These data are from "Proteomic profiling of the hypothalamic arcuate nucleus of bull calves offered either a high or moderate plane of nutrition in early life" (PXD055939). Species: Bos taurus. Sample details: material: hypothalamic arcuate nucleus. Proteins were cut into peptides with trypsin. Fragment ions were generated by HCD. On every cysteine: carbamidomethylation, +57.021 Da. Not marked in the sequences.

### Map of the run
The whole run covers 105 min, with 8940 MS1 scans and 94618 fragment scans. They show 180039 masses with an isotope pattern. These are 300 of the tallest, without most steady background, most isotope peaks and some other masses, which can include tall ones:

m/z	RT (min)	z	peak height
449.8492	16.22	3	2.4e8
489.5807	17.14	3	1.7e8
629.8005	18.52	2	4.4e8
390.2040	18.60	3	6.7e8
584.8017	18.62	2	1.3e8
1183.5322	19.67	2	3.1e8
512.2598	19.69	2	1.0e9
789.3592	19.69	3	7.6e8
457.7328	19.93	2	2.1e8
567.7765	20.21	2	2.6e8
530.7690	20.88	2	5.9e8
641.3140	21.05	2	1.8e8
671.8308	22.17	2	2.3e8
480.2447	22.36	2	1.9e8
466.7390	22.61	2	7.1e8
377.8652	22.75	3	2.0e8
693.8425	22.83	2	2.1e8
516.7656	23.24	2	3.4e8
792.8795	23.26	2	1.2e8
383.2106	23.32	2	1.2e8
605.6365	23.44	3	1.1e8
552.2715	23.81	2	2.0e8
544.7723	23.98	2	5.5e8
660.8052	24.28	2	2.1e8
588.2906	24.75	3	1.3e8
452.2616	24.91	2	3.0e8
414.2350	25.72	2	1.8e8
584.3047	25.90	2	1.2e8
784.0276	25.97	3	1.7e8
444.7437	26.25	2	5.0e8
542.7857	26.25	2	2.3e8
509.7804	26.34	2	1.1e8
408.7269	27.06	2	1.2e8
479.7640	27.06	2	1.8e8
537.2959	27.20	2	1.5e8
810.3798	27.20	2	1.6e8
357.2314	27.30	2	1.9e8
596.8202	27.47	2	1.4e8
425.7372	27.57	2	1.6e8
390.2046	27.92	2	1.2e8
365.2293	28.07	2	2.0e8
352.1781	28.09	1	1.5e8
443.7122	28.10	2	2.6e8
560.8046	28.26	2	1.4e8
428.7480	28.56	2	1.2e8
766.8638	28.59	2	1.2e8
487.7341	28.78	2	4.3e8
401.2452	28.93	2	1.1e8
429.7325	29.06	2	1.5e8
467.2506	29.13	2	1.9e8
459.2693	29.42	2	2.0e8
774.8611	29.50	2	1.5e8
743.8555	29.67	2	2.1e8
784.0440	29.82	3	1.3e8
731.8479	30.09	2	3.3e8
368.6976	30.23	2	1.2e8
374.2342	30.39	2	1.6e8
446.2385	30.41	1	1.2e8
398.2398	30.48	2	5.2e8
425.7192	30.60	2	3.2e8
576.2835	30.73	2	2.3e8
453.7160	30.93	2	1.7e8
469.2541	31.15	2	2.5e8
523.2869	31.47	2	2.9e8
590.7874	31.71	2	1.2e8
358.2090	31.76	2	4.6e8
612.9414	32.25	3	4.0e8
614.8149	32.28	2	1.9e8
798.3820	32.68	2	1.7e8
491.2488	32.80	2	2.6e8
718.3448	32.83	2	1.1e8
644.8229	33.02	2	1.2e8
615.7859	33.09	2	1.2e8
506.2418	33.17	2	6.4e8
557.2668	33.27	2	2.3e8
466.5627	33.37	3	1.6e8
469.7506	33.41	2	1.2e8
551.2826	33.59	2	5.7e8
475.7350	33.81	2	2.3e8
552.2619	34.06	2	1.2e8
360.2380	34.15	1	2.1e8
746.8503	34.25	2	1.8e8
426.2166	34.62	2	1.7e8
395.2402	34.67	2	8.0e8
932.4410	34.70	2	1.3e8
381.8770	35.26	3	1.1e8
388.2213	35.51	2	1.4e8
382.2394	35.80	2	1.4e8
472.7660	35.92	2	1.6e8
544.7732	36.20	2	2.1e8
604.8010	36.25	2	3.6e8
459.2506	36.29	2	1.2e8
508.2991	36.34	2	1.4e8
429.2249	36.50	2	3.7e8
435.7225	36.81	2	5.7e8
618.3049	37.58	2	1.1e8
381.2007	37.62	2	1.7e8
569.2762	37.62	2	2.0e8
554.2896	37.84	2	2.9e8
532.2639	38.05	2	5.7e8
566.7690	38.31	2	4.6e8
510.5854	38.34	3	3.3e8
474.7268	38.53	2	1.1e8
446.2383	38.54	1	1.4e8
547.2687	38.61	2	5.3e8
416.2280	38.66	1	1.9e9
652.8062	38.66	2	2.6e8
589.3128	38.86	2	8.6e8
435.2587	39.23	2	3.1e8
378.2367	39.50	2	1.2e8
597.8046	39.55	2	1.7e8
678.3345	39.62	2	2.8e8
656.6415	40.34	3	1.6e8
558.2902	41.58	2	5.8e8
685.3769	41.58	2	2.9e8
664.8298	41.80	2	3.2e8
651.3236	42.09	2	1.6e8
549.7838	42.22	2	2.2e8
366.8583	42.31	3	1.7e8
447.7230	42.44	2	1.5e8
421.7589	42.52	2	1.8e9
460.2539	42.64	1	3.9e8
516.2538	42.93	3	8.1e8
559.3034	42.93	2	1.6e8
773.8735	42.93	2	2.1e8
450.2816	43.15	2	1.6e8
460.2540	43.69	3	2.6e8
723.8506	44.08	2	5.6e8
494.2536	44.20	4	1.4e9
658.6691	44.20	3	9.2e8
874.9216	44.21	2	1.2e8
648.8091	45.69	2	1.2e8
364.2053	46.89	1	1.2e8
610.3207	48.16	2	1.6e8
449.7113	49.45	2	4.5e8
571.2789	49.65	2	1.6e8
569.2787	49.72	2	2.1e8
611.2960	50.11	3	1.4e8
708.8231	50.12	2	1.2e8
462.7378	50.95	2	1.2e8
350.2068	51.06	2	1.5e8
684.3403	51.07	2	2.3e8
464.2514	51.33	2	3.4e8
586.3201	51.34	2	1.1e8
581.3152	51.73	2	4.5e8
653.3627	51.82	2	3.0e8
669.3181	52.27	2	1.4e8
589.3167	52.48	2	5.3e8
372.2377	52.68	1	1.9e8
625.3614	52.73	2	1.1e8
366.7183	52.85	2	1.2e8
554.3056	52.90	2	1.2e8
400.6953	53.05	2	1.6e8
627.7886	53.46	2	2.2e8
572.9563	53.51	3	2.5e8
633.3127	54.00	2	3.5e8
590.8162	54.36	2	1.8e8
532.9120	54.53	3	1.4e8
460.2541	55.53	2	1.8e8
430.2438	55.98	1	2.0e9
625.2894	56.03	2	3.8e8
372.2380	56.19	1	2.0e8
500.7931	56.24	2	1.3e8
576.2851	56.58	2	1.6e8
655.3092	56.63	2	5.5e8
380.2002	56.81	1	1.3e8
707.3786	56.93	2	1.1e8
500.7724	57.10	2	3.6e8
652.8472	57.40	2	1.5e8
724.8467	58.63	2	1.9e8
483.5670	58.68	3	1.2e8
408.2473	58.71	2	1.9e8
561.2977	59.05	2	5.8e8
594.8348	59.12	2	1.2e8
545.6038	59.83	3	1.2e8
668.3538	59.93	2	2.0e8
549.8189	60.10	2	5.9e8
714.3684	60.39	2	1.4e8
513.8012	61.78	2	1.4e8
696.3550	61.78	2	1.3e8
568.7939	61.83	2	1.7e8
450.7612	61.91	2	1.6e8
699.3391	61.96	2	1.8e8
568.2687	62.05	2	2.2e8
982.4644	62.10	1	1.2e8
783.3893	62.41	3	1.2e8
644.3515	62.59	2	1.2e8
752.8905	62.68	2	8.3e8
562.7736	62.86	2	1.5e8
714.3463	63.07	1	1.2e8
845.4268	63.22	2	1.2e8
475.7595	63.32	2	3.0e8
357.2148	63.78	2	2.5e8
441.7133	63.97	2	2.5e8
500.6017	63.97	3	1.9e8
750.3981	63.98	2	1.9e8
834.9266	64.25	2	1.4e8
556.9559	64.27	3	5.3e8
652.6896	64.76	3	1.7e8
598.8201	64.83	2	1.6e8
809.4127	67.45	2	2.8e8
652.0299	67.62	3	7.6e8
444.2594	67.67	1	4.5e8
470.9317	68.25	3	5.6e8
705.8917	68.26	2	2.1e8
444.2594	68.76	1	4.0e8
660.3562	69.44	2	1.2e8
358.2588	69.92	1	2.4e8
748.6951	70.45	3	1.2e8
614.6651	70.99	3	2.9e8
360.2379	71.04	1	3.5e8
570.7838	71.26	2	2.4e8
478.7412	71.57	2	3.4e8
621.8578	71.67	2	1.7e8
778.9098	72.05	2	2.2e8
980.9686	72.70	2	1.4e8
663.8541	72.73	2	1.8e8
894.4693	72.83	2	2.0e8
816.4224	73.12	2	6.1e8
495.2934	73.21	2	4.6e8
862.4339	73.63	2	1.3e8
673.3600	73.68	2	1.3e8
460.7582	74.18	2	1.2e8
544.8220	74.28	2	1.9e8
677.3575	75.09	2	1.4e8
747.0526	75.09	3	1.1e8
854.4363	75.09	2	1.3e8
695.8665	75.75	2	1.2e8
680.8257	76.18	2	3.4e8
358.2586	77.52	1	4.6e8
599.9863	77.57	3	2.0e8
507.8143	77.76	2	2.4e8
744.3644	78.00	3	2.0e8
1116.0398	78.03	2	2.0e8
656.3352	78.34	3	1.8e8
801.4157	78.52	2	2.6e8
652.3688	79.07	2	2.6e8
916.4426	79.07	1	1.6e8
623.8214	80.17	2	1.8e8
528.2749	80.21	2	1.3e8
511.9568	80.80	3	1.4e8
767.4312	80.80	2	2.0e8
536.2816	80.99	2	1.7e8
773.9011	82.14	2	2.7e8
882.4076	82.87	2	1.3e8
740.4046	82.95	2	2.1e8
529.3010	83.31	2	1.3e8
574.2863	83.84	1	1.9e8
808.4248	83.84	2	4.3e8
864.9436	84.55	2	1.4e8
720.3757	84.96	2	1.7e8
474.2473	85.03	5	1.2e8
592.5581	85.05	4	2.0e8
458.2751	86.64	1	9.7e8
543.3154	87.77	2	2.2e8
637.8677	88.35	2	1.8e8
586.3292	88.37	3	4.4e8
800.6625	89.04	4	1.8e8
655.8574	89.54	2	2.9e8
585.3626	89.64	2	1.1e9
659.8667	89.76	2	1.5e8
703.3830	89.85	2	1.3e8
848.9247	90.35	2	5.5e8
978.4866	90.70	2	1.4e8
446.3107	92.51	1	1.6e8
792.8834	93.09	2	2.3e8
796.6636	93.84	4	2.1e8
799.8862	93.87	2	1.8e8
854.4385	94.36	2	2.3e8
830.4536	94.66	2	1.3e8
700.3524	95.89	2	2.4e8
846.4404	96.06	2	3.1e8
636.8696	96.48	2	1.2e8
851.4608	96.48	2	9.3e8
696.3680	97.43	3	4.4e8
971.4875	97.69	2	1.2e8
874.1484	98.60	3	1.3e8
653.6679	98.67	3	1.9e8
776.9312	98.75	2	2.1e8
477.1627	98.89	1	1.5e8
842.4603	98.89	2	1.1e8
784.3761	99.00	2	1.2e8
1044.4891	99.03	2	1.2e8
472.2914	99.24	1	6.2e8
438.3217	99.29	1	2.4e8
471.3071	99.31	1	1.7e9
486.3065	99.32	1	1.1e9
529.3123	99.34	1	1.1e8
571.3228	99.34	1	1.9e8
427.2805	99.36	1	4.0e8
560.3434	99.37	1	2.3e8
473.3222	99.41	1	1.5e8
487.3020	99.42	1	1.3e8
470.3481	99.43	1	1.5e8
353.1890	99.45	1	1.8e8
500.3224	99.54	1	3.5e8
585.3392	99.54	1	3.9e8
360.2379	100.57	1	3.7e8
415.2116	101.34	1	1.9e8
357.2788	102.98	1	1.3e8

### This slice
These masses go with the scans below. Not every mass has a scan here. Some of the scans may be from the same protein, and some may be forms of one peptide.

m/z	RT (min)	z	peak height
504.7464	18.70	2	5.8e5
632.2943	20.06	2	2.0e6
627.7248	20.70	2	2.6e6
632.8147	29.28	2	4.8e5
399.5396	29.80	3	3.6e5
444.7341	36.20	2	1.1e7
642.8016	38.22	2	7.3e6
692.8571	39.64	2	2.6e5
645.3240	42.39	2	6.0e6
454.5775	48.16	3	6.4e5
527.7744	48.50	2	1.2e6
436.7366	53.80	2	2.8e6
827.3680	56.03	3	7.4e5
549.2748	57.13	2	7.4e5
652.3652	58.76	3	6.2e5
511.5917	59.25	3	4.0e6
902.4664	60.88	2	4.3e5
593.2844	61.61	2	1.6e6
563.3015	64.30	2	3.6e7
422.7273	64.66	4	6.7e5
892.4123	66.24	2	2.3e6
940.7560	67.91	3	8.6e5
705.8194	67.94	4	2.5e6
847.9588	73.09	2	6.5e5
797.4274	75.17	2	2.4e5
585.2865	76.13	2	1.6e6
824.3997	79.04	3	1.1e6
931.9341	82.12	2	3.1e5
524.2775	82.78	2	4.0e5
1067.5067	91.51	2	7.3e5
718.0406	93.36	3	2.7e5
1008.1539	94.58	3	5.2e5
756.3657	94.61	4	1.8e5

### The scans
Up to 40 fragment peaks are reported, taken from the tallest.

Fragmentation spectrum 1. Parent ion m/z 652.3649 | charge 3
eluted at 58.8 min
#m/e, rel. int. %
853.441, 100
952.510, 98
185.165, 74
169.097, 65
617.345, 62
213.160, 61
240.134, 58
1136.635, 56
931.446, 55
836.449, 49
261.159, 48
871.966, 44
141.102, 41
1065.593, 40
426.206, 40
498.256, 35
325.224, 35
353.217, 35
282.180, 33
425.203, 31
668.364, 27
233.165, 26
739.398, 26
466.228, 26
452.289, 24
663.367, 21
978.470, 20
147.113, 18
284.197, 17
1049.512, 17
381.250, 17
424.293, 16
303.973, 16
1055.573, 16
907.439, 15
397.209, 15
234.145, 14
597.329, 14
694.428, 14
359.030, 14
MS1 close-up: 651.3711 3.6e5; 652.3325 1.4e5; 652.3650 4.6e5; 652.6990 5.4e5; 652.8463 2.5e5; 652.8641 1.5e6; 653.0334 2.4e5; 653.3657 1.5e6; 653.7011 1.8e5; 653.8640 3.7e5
First choice: not identified

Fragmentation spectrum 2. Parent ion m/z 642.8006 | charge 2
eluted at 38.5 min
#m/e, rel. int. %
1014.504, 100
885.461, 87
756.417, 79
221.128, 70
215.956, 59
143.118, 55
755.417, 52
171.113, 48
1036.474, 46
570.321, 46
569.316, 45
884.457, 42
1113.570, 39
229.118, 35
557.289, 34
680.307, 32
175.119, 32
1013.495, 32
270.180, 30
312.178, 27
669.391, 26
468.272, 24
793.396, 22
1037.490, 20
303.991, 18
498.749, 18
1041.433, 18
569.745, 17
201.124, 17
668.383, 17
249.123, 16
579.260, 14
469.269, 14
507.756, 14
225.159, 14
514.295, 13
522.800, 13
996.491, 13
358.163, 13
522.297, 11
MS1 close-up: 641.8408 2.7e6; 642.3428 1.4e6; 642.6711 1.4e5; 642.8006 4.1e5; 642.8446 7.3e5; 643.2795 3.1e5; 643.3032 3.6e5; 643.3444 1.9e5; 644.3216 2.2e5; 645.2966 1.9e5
First choice: TFDQLTSEESK - 0.90
Protein: Reticulocalbin-1 (RCN1, G3N2L2)
Ions assigned: 579.26 y5, 680.31 y6, 793.40 y7, 1036.47 y9, 249.12 b2, 221.13 a2
Another precursor seems to contribute: GIVEESVTGVHR, charge 2, m/z 641.84; its peaks: 171.11 b2, 175.12 y1, 270.18 b3, 312.18 y2, 569.32 y5, 668.38 y6, 755.42 y7, 884.46 y8, 1013.50 y9

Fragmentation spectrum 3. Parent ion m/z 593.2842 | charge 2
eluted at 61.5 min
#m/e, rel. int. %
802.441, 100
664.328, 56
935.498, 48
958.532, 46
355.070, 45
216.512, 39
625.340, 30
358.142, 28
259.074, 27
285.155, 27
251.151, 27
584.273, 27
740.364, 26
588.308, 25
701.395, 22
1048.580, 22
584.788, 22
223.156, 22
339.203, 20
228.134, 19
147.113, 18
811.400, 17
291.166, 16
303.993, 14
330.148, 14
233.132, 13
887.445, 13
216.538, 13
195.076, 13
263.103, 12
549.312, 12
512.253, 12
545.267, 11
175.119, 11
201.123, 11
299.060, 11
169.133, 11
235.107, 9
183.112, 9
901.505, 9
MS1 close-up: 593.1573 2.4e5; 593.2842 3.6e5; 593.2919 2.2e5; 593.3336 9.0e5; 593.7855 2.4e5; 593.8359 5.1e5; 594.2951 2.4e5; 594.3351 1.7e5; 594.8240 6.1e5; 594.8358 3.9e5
First choice: QM[+15.9949]VFPFESGK - 0.75
Protein: Galectin (LGALS3, A6QLZ0), if the peptide is right
Ions assigned: 147.11 y1, 291.17 y3, 664.33 y6, 811.40 y7, 259.07 b2-17, 358.14 b3-17, 584.27 precursor-18^2

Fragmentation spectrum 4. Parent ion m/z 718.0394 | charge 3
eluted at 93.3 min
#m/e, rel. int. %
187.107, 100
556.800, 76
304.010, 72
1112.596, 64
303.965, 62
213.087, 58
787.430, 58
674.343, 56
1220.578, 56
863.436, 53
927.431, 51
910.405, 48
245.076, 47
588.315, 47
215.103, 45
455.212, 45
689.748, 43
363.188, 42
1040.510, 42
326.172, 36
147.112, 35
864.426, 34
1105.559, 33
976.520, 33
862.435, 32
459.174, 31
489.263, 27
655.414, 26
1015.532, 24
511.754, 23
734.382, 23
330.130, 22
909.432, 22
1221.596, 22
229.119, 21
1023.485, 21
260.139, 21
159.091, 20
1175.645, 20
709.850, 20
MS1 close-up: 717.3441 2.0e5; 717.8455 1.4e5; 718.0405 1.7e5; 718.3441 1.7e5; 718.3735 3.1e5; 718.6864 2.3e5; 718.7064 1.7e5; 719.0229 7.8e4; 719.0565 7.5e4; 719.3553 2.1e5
First choice: QYQAHGLEIPDILNADNLK - 0.90
Protein: Translation machinery-associated protein 16 (TMA16, Q3T071)
Ions assigned: 147.11 y1, 489.26 y4, 674.34 y6, 787.43 y7, 1015.53 y9, 1112.60 y10, 556.80 y10^2, 927.43 b8, 1040.51 b9, 909.43 b8-18, 910.41 b8-17, 455.21 b8-18^2, 1023.49 b9-17, 511.75 b9-18^2, 326.17 internal-IPD

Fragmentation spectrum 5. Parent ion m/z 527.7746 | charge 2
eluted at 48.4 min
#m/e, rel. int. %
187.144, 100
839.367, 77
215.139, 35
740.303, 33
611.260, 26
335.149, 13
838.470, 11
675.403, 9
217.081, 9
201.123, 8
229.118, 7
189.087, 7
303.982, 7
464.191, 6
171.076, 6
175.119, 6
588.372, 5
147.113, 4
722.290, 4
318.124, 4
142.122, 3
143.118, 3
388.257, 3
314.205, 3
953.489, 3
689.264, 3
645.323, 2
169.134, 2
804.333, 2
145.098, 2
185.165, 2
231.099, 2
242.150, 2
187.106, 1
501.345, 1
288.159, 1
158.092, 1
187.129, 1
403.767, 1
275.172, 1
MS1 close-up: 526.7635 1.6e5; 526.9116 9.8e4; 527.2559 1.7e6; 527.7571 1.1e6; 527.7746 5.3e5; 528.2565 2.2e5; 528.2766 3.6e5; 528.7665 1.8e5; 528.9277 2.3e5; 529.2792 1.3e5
First choice: TDYSSILQK - 0.90
Protein: Formin binding protein 1 (FNBP1, G5E6K6)
Ions assigned: 147.11 y1, 275.17 y2, 388.26 y3, 501.35 y4, 588.37 y5, 675.40 y6, 838.47 y7, 953.49 y8, 217.08 b2, 189.09 a2

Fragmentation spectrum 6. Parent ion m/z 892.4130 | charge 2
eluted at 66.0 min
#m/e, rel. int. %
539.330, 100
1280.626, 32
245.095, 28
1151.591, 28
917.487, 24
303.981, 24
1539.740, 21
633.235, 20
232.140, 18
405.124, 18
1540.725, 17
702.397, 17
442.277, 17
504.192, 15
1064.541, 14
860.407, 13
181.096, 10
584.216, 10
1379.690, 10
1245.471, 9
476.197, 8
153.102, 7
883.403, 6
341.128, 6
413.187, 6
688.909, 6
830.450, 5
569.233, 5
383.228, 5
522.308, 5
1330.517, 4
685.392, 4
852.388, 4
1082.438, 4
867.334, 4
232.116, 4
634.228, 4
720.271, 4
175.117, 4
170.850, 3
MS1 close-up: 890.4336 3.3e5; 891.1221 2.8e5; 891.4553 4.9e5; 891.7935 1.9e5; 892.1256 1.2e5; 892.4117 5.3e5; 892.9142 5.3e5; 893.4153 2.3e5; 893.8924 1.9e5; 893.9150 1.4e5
First choice: PM[+15.9949]CVESFSQYPPLGR - 0.80; else P[+15.9949]MCVESFSQYPPLGR - 0.15
Protein: Elongation factor 1-alpha 2 (EEF1A2, Q32PH8)
Ions assigned for the first candidate: 175.12 y1, 232.14 y2, 442.28 y4, 539.33 y5, 702.40 y6, 830.45 y7, 917.49 y8, 1064.54 y9, 1151.59 y10, 1280.63 y11, 1379.69 y12, 1539.74 y13, 245.10 b2, 405.12 b3, 504.19 b4, 633.24 b5, 720.27 b6, 867.33 b7, 1082.44 b9, 1245.47 b10, 522.31 y5-17, 181.10 b2-64, 341.13 b3-64, 476.20 a4, 860.41 precursor-64^2, 883.40 precursor-18^2

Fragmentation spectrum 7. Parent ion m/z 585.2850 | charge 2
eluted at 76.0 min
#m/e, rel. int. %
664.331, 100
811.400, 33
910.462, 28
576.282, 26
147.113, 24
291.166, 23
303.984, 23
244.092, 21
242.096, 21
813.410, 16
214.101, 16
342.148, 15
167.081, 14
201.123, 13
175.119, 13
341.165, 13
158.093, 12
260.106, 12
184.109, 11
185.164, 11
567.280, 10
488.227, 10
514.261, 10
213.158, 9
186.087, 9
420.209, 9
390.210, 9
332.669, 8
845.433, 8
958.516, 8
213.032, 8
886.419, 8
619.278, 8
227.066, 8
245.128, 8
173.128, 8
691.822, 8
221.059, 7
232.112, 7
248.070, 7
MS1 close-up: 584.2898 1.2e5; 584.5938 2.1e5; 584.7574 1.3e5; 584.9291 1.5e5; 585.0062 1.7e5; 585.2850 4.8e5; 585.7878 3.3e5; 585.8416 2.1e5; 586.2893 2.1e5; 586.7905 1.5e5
First choice: QMVFPFESGK - 0.99
Protein: Galectin (LGALS3, A6QLZ0)
Ions assigned: 147.11 y1, 291.17 y3, 420.21 y4, 567.28 y5, 664.33 y6, 332.67 y6^2, 811.40 y7, 910.46 y8, 260.11 b2, 242.10 b2-18, 341.17 b3-18, 342.15 b3-17, 488.23 b4-18, 232.11 a2, 576.28 precursor-18^2, 245.13 internal-FP

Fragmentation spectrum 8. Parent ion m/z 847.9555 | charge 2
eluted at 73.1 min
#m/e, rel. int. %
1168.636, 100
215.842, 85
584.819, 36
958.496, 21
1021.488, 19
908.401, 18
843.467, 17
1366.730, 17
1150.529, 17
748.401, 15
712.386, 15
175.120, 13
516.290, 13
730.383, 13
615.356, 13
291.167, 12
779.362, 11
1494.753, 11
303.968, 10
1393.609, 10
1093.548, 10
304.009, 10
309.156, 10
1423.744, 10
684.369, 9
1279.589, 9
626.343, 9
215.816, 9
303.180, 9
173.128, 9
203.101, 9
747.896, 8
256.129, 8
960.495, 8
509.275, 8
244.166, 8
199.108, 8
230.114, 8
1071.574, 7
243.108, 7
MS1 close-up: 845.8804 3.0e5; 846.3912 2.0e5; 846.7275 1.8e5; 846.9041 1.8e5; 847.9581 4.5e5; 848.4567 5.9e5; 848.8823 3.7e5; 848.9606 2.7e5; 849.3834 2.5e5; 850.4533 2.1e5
First choice: VTAGPTPLDLDVNVQR - 0.99
Protein: Serine/threonine-protein kinase MRCK alpha (CDC42BPA, F1MH45)
Ions assigned: 175.12 y1, 303.18 y2, 516.29 y4, 615.36 y5, 730.38 y6, 843.47 y7, 958.50 y8, 1071.57 y9, 1168.64 y10, 584.82 y10^2, 1366.73 y12, 1423.74 y13, 712.39 y13^2, 747.90 y14^2, 626.34 y11-18^2, 509.28 b6-18, 173.13 a2, 244.17 a3, 199.11 internal-PT, 230.11 internal-TAG, 256.13 internal-GPT
Another precursor seems to contribute: TTTNEELEDMLESGK, charge 2, m/z 848.88; its peaks: 203.10 b2, 291.17 y3, 779.36 y7, 908.40 y8, 1021.49 y9, 1150.53 y10, 1393.61 y12

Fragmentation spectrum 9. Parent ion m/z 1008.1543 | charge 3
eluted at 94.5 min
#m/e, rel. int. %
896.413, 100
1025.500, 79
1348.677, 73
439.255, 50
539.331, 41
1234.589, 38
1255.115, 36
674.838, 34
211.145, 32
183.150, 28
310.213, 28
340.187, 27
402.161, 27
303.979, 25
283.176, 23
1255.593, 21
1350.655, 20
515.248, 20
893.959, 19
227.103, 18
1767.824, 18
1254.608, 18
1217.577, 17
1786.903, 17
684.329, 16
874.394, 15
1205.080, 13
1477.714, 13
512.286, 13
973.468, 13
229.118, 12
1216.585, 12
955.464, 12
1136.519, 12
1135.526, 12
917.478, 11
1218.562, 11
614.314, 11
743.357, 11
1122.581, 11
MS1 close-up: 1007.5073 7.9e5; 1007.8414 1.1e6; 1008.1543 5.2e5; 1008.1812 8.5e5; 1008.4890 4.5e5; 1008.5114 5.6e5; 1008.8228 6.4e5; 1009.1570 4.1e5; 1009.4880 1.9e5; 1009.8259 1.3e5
First choice: SGDAAIVEMVPGKPMCVESFSQYPPLGR - 0.90
Protein: Elongation factor 1-alpha 2 (EEF1A2, Q32PH8)
Ions assigned: 539.33 y5, 917.48 y8, 1767.82 y15, 1025.50 y18^2, 1205.08 y21^2, 1254.61 y22^2, 402.16 b5, 515.25 b6, 614.31 b7, 743.36 b8, 874.39 b9, 973.47 b10, 955.46 b10-18, 283.18 internal-PGK, 1255.12 y22^2 isotope

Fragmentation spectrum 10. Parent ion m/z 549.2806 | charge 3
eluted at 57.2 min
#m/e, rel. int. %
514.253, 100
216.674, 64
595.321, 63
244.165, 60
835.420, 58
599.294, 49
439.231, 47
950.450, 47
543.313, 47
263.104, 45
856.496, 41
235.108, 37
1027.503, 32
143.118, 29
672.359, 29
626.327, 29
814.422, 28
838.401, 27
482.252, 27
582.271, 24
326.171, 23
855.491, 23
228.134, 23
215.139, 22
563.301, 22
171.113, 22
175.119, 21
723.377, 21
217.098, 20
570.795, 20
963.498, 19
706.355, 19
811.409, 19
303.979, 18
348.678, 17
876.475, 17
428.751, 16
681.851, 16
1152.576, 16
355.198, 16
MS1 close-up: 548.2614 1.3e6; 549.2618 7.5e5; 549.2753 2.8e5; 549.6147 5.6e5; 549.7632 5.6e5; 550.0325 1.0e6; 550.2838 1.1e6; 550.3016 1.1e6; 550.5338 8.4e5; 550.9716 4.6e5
First choice: TVMLFNLGSAYCLR isolated at M+1 - 0.45
Protein: CCR4-NOT transcription complex subunit 10 (CNOT10, A4IFB6), if the peptide is right
Ions assigned: 175.12 y1, 706.36 b6, 876.48 b8, 963.50 b9

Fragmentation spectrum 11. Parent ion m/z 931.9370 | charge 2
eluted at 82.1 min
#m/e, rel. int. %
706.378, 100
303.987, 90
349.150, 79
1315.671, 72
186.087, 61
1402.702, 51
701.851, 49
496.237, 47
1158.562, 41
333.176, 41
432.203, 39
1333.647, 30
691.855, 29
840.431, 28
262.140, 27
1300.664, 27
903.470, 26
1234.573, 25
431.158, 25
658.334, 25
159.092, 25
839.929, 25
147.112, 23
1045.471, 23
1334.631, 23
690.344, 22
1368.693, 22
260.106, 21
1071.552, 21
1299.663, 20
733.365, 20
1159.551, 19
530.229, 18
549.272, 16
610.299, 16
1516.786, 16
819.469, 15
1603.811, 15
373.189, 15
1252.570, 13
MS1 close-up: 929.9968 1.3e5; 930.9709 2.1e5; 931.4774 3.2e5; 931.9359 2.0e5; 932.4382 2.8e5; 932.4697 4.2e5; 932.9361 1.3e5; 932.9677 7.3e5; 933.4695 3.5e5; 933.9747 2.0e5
First choice: EDWVVDSEGLTSLPCR - 0.90
Protein: Exocyst complex component 2 (EXOC2, E1BDW9)
Ions assigned: 432.20 y3, 733.37 y6, 903.47 y8, 1234.57 y11, 1333.65 y12, 431.16 b3, 530.23 b4, 159.09 imm W
Another precursor seems to contribute: GQYISPFHDIPIYADK, charge 2, m/z 932.47; its peaks: 147.11 y1, 186.09 b2, 262.14 y2, 333.18 y3, 349.15 b3, 496.24 y4, 549.27 b5, 706.38 y6, 1045.47 b9, 1071.55 y9, 1158.56 b10, 1315.67 y11, 1368.69 b12, 1402.70 y12

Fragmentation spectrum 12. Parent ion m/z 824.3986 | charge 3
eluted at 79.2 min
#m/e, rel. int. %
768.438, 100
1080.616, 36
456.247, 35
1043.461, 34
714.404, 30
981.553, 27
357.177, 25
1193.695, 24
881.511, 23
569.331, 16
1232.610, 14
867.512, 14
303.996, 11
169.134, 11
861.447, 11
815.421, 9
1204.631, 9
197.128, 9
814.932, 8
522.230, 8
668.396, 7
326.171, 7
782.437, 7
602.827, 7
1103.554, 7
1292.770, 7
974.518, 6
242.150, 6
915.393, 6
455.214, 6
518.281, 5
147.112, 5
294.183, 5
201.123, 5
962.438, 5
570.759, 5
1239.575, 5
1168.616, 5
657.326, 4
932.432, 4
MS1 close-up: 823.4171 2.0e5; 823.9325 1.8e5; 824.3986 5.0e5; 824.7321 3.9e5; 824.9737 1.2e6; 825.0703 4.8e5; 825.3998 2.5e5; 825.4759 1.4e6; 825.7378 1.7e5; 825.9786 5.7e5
First choice: VWAHYEEQPVEELM[+15.9949]PVLEEK - 0.99
Protein: Staphylococcal nuclease domain-containing protein 1 (SND1, Q863B3)
Ions assigned: 147.11 y1, 518.28 y4, 714.40 y6, 861.45 y7, 974.52 y8, 1103.55 y9, 1232.61 y10, 657.33 b5, 915.39 b7, 1043.46 b8, 522.23 b8^2, 570.76 b9^2, 1239.58 b10, 326.17 internal-PVE, 455.21 internal-PVEE
Another precursor seems to contribute: DIQVIVNVPPTVQAR, charge 2, m/z 824.97; its peaks: 357.18 b3, 456.25 b4, 569.33 b5, 668.40 b6, 768.44 y7, 782.44 b7, 881.51 b8, 1080.62 y10, 1193.70 y11, 1292.77 y12

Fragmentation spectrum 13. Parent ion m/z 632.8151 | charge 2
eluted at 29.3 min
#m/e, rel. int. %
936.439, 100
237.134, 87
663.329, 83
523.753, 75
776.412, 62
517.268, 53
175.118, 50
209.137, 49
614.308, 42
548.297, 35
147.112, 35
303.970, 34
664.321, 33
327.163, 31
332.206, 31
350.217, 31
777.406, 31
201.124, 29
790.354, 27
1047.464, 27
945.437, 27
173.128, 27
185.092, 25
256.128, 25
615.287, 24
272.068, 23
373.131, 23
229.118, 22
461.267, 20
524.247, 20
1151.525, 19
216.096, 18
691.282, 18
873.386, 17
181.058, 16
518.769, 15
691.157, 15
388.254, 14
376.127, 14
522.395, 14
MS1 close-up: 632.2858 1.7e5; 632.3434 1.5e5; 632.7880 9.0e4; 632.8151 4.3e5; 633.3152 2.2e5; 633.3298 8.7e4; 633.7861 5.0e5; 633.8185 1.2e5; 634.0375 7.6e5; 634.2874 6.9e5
First choice: LSQCLDSSQVK - 0.99
Protein: Stalled ribosome sensor GCN1 (GCN1, A0A3Q1N191)
Ions assigned: 147.11 y1, 461.27 y4, 548.30 y5, 663.33 y6, 776.41 y7, 936.44 y8, 1151.53 y10, 201.12 b2, 1047.46 y9-17, 523.75 y9-18^2, 524.25 y9-17^2, 873.39 b8-18, 173.13 a2, 216.10 internal-SQ, 229.12 internal-LD, 376.13 internal-SQC

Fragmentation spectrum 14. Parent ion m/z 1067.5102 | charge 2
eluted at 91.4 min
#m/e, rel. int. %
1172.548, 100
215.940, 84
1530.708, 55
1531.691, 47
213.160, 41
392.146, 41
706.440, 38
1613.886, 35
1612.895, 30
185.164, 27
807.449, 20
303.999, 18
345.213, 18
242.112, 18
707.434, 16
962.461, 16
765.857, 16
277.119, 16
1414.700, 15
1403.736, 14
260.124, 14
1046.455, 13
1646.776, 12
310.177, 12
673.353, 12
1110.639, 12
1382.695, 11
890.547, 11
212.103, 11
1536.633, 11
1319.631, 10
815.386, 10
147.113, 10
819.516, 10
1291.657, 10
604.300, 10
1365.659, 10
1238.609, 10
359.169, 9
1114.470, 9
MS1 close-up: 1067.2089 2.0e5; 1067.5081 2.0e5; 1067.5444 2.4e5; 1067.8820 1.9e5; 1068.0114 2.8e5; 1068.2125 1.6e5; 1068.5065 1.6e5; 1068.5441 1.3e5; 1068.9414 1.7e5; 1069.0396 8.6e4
First choice: VLFEDPNFPATDDSLYYK - 0.90
Protein: Calpain-5 (CAPN5, F1MQD1)
Ions assigned: 147.11 y1, 310.18 y2, 673.35 y5, 1172.55 y10, 1319.63 y11, 1530.71 y13, 765.86 y13^2, 213.16 b2, 604.30 b5, 815.39 b7, 962.46 b8, 185.16 a2, 359.17 internal-PNF, 392.15 internal-FED

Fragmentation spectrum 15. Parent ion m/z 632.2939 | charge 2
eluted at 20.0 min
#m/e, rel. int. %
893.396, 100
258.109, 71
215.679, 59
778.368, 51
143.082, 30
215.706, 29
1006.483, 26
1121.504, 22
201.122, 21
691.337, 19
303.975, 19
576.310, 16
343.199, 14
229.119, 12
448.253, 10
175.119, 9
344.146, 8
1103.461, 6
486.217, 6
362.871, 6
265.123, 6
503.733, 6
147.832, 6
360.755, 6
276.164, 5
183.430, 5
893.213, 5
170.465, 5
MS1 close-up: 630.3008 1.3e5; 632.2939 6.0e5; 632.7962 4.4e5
First choice: AADLDSDQTATR - 0.99
Protein: Reticulocalbin-1 (RCN1, G3N2L2)
Ions assigned: 175.12 y1, 276.16 y2, 448.25 y4, 576.31 y5, 691.34 y6, 778.37 y7, 893.40 y8, 1006.48 y9, 1121.50 y10, 143.08 b2, 258.11 b3, 486.22 b5, 201.12 internal-DL-28, 229.12 internal-DL, 344.15 internal-DLD

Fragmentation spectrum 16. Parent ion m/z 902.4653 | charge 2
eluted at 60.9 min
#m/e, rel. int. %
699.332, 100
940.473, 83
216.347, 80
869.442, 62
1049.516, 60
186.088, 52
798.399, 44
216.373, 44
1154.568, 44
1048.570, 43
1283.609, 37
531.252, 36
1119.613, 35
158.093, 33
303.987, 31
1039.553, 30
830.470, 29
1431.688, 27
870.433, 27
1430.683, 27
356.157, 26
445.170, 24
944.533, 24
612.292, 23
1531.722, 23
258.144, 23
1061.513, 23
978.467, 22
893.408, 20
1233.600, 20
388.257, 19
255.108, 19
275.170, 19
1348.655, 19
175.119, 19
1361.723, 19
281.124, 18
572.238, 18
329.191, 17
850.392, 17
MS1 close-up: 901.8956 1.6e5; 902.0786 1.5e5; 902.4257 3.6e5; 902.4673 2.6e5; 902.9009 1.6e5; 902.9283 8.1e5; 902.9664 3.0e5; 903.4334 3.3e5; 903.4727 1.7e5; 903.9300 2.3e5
First choice: IAEENGAAFAGGTNLIQK - 0.90
Protein: Large ribosomal subunit protein uL1m (MRPL1, A6QPQ5)
Ions assigned: 275.17 y2, 388.26 y3, 830.47 y8, 1048.57 y10, 1119.61 y11, 1361.72 y14, 258.14 y2-17

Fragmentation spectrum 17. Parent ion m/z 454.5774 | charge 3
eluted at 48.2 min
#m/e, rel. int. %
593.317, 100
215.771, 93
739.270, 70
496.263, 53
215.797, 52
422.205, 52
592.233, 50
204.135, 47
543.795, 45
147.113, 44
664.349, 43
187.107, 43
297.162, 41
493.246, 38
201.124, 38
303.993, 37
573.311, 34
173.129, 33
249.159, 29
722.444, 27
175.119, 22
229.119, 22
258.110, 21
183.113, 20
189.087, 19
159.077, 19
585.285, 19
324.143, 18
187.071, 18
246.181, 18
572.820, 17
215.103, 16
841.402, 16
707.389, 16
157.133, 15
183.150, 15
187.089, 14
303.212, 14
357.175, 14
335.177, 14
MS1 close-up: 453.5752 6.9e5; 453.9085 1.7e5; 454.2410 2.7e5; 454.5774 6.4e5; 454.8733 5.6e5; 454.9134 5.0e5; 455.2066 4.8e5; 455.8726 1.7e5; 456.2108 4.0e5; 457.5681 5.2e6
First choice: LDVGEAIAPPSHR - 0.99
Protein: Proline, glutamate and leucine rich protein 1 (PELP1, E1BDV5)
Ions assigned: 175.12 y1, 496.26 y4, 593.32 y5, 297.16 y5^2, 664.35 y6, 229.12 b2, 585.29 b6, 201.12 a2, 258.11 internal-GEA, 357.18 internal-VGEA

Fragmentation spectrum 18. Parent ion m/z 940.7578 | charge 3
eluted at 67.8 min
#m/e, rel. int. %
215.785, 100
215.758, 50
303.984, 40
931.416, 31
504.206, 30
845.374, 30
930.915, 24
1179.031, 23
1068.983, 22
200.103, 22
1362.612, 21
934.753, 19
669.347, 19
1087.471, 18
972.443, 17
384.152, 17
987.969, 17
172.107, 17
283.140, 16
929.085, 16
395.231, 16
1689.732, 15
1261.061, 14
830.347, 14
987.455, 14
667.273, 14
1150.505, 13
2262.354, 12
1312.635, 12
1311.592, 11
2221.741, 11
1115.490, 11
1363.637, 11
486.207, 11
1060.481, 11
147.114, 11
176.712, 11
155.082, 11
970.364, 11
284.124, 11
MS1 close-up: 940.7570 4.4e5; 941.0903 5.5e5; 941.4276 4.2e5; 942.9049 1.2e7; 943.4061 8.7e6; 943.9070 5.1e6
First choice: QATYGYYLGNPTEFQDTSDHHTFK - 0.99
Protein: Reticulocalbin-1 (RCN1, G3N2L2)
Ions assigned: 147.11 y1, 395.23 y3, 669.35 y5, 972.44 y8, 1087.47 y9, 1362.61 y11, 1689.73 y14, 845.37 y14^2, 930.92 y16^2, 987.46 y17^2, 1068.98 y18^2, 1150.51 y19^2, 1179.03 y20^2, 200.10 b2, 1060.48 y18-17^2, 283.14 b3-18, 284.12 b3-17, 504.21 b5-17, 667.27 b6-17, 830.35 b7-17, 1311.59 b12-18, 172.11 a2, 934.75 precursor-18^3, 931.42 y16^2 isotope

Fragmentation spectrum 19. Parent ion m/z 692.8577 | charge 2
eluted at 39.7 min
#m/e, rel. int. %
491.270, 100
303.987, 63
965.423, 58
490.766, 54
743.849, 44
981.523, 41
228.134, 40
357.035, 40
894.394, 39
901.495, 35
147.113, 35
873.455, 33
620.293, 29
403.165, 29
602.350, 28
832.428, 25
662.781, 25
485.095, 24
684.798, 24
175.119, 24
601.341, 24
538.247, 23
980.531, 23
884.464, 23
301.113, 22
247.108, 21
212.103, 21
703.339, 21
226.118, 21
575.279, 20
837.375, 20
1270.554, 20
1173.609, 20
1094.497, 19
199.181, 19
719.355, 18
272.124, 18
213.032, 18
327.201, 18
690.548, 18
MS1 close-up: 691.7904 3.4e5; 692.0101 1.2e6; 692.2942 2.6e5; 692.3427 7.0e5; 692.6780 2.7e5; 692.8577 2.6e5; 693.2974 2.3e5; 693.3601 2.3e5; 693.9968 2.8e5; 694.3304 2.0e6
First choice: PNGGNILVTEENK - 0.80
Protein: E3 ubiquitin-protein ligase (ITCH, A0A3Q1LR68), if the peptide is right
Ions assigned: 147.11 y1, 620.29 y5, 719.36 y6, 1173.61 y11, 212.10 b2

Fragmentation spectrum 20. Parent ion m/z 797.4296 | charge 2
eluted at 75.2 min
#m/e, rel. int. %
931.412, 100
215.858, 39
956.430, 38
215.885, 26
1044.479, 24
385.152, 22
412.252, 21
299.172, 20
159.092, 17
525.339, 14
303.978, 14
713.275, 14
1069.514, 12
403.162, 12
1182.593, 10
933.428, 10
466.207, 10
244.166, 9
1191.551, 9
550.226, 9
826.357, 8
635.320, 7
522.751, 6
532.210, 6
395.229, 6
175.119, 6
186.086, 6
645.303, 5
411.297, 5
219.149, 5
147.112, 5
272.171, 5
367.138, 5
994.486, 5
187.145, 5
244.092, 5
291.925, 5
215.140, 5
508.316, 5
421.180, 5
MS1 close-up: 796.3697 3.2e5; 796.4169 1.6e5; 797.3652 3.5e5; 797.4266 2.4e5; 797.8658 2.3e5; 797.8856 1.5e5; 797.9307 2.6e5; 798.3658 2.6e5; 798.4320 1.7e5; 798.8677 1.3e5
First choice: NALLLLPEDQQDPK - 0.99
Protein: CCR4-NOT transcription complex subunit 10 (CNOT10, A4IFB6)
Ions assigned: 147.11 y1, 244.17 y2, 956.43 y8, 1069.51 y9, 1182.59 y10, 186.09 b2, 299.17 b3, 412.25 b4, 525.34 b5, 421.18 y7-18^2, 395.23 b4-17, 508.32 b5-17, 411.30 internal-ALLL, 713.28 internal-PEDQQD

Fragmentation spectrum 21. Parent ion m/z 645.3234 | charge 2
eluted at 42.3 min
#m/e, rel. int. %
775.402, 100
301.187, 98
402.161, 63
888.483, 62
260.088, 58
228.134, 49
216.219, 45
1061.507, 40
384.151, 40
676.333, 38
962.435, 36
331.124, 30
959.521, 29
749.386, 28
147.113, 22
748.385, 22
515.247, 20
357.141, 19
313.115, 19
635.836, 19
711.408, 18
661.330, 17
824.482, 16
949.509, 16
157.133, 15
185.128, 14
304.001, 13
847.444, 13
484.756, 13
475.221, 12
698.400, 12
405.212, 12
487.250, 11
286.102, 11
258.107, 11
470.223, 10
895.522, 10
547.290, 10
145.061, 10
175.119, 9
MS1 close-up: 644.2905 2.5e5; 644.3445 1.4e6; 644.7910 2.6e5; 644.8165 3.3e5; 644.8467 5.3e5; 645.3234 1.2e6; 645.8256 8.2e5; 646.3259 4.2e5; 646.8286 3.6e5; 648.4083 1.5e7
First choice: SGDAAIVEM[+15.9949]VPGK - 0.98
Protein: Elongation factor 1-alpha 2 (EEF1A2, Q32PH8)
Ions assigned: 147.11 y1, 301.19 y3, 547.29 y5, 676.33 y6, 775.40 y7, 888.48 y8, 959.52 y9, 145.06 b2, 260.09 b3, 331.12 b4, 402.16 b5, 515.25 b6, 711.41 y7-64, 824.48 y8-64, 895.52 y9-64, 313.12 b4-18, 384.15 b5-18, 487.25 a6, 157.13 internal-AI-28, 185.13 internal-AI, 258.11 internal-DAA, 475.22 internal-VEM[+15.9949]V

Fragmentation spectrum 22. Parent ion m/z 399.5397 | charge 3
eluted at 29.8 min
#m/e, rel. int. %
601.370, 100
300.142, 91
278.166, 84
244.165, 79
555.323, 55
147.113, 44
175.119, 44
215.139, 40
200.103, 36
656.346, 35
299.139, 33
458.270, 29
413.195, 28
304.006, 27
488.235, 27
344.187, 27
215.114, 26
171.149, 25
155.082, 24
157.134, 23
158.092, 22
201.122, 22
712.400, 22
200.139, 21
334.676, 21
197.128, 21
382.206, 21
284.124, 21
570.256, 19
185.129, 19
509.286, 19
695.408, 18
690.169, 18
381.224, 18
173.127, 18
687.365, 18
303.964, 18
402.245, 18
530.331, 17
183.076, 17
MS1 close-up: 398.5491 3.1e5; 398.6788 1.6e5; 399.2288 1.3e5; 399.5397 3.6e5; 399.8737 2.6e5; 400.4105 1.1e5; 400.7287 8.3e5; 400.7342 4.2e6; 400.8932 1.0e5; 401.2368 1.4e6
First choice: PGEASVFQHPK - 0.99
Protein: Exocyst complex component 2 (EXOC2, E1BDW9)
Ions assigned: 147.11 y1, 244.17 y2, 381.22 y3, 509.29 y4, 656.35 y5, 155.08 b2, 284.12 b3

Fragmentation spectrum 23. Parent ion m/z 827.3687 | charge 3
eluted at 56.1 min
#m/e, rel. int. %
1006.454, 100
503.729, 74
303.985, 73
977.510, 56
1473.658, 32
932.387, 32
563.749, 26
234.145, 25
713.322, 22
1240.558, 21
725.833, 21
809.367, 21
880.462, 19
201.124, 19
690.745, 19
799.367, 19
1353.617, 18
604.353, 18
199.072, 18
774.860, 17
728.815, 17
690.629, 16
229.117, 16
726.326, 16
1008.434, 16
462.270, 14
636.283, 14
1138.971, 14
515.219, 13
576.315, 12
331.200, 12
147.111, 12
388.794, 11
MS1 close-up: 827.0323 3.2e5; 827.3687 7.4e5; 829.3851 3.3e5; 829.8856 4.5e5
First choice: DSSGNWREPPPSYPCIETGDSK isolated at M+1 - 0.90
Protein: Protein N-terminal glutamine amidohydrolase (NTAQ1, Q3T0D3)
Ions assigned: 147.11 y1, 234.15 y2, 636.28 y6, 1006.45 y9, 503.73 y9^2, 1353.62 y12, 725.83 y13^2, 932.39 b8, 515.22 b9^2, 563.75 b10^2, 1473.66 b13, 728.82 b13-17^2

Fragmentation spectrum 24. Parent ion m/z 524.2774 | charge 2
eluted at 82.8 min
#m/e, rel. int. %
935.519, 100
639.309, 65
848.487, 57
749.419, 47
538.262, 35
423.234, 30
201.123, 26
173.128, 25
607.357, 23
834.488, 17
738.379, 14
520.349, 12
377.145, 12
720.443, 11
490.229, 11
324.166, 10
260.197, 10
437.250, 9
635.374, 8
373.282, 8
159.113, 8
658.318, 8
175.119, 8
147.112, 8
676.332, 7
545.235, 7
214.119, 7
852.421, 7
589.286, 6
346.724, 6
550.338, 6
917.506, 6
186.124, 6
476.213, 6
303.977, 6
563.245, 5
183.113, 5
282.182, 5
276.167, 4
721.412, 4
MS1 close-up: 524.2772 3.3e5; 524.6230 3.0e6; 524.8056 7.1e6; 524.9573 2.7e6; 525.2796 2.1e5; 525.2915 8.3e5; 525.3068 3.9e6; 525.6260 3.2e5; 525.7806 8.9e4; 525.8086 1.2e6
First choice: [-17.0265]-QESVLGLYR - 0.55; else MNAKSGRQR - 0.05
Protein: Mitochondrial basic amino acids transporter (SLC25A29, Q08DK7), if the peptide is right
Ions assigned for the first candidate: 175.12 y1, 720.44 y6
Another precursor seems to contribute: VSHLLGINVTDFTR, charge 3, m/z 524.62; its peaks: 276.17 y2, 324.17 b3, 423.23 y3, 437.25 b4, 538.26 y4, 550.34 b5, 607.36 b6, 639.31 y5, 738.38 y6, 834.49 b8, 852.42 y7

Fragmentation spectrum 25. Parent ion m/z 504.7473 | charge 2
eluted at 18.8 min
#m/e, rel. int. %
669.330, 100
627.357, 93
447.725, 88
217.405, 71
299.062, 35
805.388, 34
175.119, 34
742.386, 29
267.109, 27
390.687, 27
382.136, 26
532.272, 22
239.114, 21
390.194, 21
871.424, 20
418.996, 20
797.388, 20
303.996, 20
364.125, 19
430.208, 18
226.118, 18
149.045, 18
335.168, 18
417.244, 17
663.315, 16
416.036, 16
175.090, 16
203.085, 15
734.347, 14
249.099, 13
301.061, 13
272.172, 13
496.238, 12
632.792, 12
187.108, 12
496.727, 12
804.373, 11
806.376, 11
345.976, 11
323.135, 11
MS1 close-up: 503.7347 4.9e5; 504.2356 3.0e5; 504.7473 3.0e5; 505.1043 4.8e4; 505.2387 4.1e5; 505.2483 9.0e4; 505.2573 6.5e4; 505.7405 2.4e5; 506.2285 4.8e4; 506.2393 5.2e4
First choice: HEDPLQNR - 0.99
Protein: Calpain-5 (CAPN5, F1MQD1)
Ions assigned: 175.12 y1, 627.36 y5, 742.39 y6, 871.42 y7, 267.11 b2, 382.14 b3, 249.10 b2-18, 364.13 b3-18, 239.11 a2, 496.24 precursor-17^2

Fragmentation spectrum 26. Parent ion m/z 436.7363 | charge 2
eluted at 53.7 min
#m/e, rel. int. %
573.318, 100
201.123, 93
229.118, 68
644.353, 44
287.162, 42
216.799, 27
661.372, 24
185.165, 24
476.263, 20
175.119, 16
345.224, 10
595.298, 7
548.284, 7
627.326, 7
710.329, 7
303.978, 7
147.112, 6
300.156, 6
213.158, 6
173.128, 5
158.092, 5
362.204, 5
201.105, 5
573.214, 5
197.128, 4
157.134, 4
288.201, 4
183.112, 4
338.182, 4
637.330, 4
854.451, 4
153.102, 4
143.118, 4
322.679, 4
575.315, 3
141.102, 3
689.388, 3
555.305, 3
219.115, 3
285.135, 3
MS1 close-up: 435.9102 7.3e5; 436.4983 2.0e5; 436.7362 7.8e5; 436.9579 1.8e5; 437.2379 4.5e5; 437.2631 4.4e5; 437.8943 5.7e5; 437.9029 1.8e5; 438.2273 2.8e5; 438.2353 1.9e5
First choice: DLAPMGIR - 0.99
Protein: 3-hydroxyacyl-CoA dehydrogenase type-2 (HSD17B10, O02691)
Ions assigned: 175.12 y1, 288.20 y2, 345.22 y3, 476.26 y4, 573.32 y5, 287.16 y5^2, 644.35 y6, 322.68 y6^2, 229.12 b2, 300.16 b3, 158.09 y1-17, 627.33 y6-17, 201.12 a2

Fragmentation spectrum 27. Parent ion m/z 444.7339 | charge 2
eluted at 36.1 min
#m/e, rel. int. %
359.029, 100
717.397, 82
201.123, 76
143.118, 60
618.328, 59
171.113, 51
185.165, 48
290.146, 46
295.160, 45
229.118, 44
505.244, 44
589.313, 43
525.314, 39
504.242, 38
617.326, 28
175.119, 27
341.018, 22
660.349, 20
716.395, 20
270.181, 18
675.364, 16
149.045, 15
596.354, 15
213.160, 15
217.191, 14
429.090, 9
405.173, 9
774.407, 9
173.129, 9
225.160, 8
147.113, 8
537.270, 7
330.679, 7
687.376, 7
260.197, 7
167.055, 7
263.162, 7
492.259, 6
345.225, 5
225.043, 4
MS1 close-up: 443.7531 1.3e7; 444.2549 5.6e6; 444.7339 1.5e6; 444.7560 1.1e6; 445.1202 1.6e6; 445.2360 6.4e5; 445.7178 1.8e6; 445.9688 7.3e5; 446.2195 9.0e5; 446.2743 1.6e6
Compared with scan 26, the neutral mass is about 16.00 Da heavier. Shared peaks include scan 26's b2, y1 and y3. Moved by the same mass, divided by the ion's charge: that scan's y4 to 492.26, y5 to 589.31, y5^2 to 295.16, y6 to 660.35, y6^2 to 330.68.
First choice: DLAPM[+15.9949]GIR - 0.99
Protein: 3-hydroxyacyl-CoA dehydrogenase type-2 (HSD17B10, O02691)
Ions assigned: 175.12 y1, 345.23 y3, 492.26 y4, 589.31 y5, 295.16 y5^2, 660.35 y6, 330.68 y6^2, 229.12 b2, 525.31 y5-64, 263.16 y5-64^2, 596.35 y6-64, 537.27 b6-64, 201.12 a2

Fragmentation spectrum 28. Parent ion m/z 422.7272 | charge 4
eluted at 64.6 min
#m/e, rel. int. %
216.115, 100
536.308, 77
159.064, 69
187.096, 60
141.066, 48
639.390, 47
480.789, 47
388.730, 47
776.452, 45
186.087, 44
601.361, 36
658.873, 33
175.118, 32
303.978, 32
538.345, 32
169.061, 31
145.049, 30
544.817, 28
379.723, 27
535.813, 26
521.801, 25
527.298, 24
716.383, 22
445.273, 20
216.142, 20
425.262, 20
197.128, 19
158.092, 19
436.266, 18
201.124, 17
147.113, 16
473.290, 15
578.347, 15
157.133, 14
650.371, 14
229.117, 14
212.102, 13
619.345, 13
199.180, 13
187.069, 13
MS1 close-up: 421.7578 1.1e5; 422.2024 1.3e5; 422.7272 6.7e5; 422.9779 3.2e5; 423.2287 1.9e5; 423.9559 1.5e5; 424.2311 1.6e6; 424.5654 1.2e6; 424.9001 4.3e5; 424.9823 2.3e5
First choice: ANADDLQALHTLHLR - 0.99
Protein: Calpain-5 (CAPN5, F1MQD1)
Ions assigned: 175.12 y1, 425.26 y3, 538.35 y4, 639.39 y5, 776.45 y6, 388.73 y6^2, 445.27 y7^2, 480.79 y8^2, 544.82 y9^2, 601.36 y10^2, 658.87 y11^2, 716.38 y12^2, 186.09 b2, 379.72 y6-18^2, 436.27 y7-18^2, 535.81 y9-18^2, 536.31 y9-17^2, 650.37 y11-17^2, 169.06 b2-17, 158.09 a2, 187.07 internal-AD, 201.12 internal-DL-28, 229.12 internal-DL

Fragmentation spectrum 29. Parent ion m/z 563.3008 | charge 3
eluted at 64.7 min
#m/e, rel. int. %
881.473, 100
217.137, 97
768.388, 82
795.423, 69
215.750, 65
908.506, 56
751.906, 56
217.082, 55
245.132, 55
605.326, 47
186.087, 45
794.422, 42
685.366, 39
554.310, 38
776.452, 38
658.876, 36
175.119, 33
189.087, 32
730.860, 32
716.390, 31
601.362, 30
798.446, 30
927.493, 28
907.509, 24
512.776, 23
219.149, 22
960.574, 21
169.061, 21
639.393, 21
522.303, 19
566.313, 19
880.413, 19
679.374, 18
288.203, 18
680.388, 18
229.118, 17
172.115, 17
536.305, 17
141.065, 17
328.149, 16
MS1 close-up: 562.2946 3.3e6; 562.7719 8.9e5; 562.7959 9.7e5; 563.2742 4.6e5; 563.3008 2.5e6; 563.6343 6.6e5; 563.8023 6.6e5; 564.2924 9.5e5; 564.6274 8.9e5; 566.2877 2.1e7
The same neutral mass as scan 28, at another charge and at about the same time. Shared peaks include that scan's b2, y1, y5, y6, y10^2, y11^2 and y12^2.
First choice: ANADDLQALHTLHLR - 0.99
Protein: Calpain-5 (CAPN5, F1MQD1)
Ions assigned: 175.12 y1, 288.20 y2, 639.39 y5, 776.45 y6, 960.57 y8, 601.36 y10^2, 658.88 y11^2, 716.39 y12^2, 751.91 y13^2, 186.09 b2, 536.31 y9-17^2, 169.06 b2-17

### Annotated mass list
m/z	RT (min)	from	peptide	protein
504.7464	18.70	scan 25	HEDPLQNR	CAPN5
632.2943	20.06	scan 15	AADLDSDQTATR	RCN1
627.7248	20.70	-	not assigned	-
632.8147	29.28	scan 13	LSQCLDSSQVK	GCN1
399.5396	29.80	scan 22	PGEASVFQHPK	EXOC2
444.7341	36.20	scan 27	DLAPM[+15.9949]GIR	HSD17B10
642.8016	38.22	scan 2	TFDQLTSEESK	RCN1
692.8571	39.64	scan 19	PNGGNILVTEENK (uncertain)	ITCH, if the peptide is right
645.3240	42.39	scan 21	SGDAAIVEM[+15.9949]VPGK	EEF1A2
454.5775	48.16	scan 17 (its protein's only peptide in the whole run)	LDVGEAIAPPSHR	PELP1 (rests on one peptide)
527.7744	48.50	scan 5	TDYSSILQK	FNBP1
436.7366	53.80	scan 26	DLAPMGIR	HSD17B10
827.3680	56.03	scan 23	DSSGNWREPPPSYPCIETGDSK isolated at M+1	NTAQ1
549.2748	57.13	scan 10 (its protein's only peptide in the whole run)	TVMLFNLGSAYCLR isolated at M+1 (only a guess)	CNOT10, if the peptide is right (rests on one peptide)
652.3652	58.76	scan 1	not assigned	-
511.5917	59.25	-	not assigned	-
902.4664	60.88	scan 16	IAEENGAAFAGGTNLIQK	MRPL1
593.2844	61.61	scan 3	QM[+15.9949]VFPFESGK (uncertain)	LGALS3, if the peptide is right
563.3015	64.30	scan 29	ANADDLQALHTLHLR	CAPN5
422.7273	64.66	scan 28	ANADDLQALHTLHLR	CAPN5
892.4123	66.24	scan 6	PM[+15.9949]CVESFSQYPPLGR (site uncertain)	EEF1A2
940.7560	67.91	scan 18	QATYGYYLGNPTEFQDTSDHHTFK	RCN1
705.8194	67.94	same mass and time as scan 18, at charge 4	QATYGYYLGNPTEFQDTSDHHTFK	RCN1
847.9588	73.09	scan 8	VTAGPTPLDLDVNVQR	CDC42BPA
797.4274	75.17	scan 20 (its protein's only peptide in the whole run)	NALLLLPEDQQDPK	CNOT10 (rests on one peptide)
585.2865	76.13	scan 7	QMVFPFESGK	LGALS3
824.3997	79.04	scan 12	VWAHYEEQPVEELM[+15.9949]PVLEEK	SND1
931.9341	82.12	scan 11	EDWVVDSEGLTSLPCR	EXOC2
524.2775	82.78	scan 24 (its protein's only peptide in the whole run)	[-17.0265]-QESVLGLYR (uncertain)	SLC25A29, if the peptide is right (rests on one peptide)
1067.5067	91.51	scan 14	VLFEDPNFPATDDSLYYK	CAPN5
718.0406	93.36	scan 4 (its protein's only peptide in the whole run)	QYQAHGLEIPDILNADNLK	TMA16 (rests on one peptide)
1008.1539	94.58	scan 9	SGDAAIVEMVPGKPMCVESFSQYPPLGR	EEF1A2
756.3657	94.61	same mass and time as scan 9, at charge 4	SGDAAIVEMVPGKPMCVESFSQYPPLGR	EEF1A2

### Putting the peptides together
- Scans 2, 15 and 18: 3 peptides of Reticulocalbin-1 (RCN1, G3N2L2). These scans cover residues 71-81, 142-165 and 177-188 of its 331 residues.
- Scans 6, 9 and 21: 3 peptides of Elongation factor 1-alpha 2 (EEF1A2, Q32PH8). These scans cover residues 396-423 of its 463 residues.
- Scans 11 and 22: 2 peptides of Exocyst complex component 2 (EXOC2, E1BDW9). These scans cover residues 605-620 and 640-650 of its 924 residues.
- Scans 14, 25, 28 and 29: 3 peptides of Calpain-5 (CAPN5, F1MQD1). These scans cover residues 25-42, 366-373 and 599-613 of its 640 residues.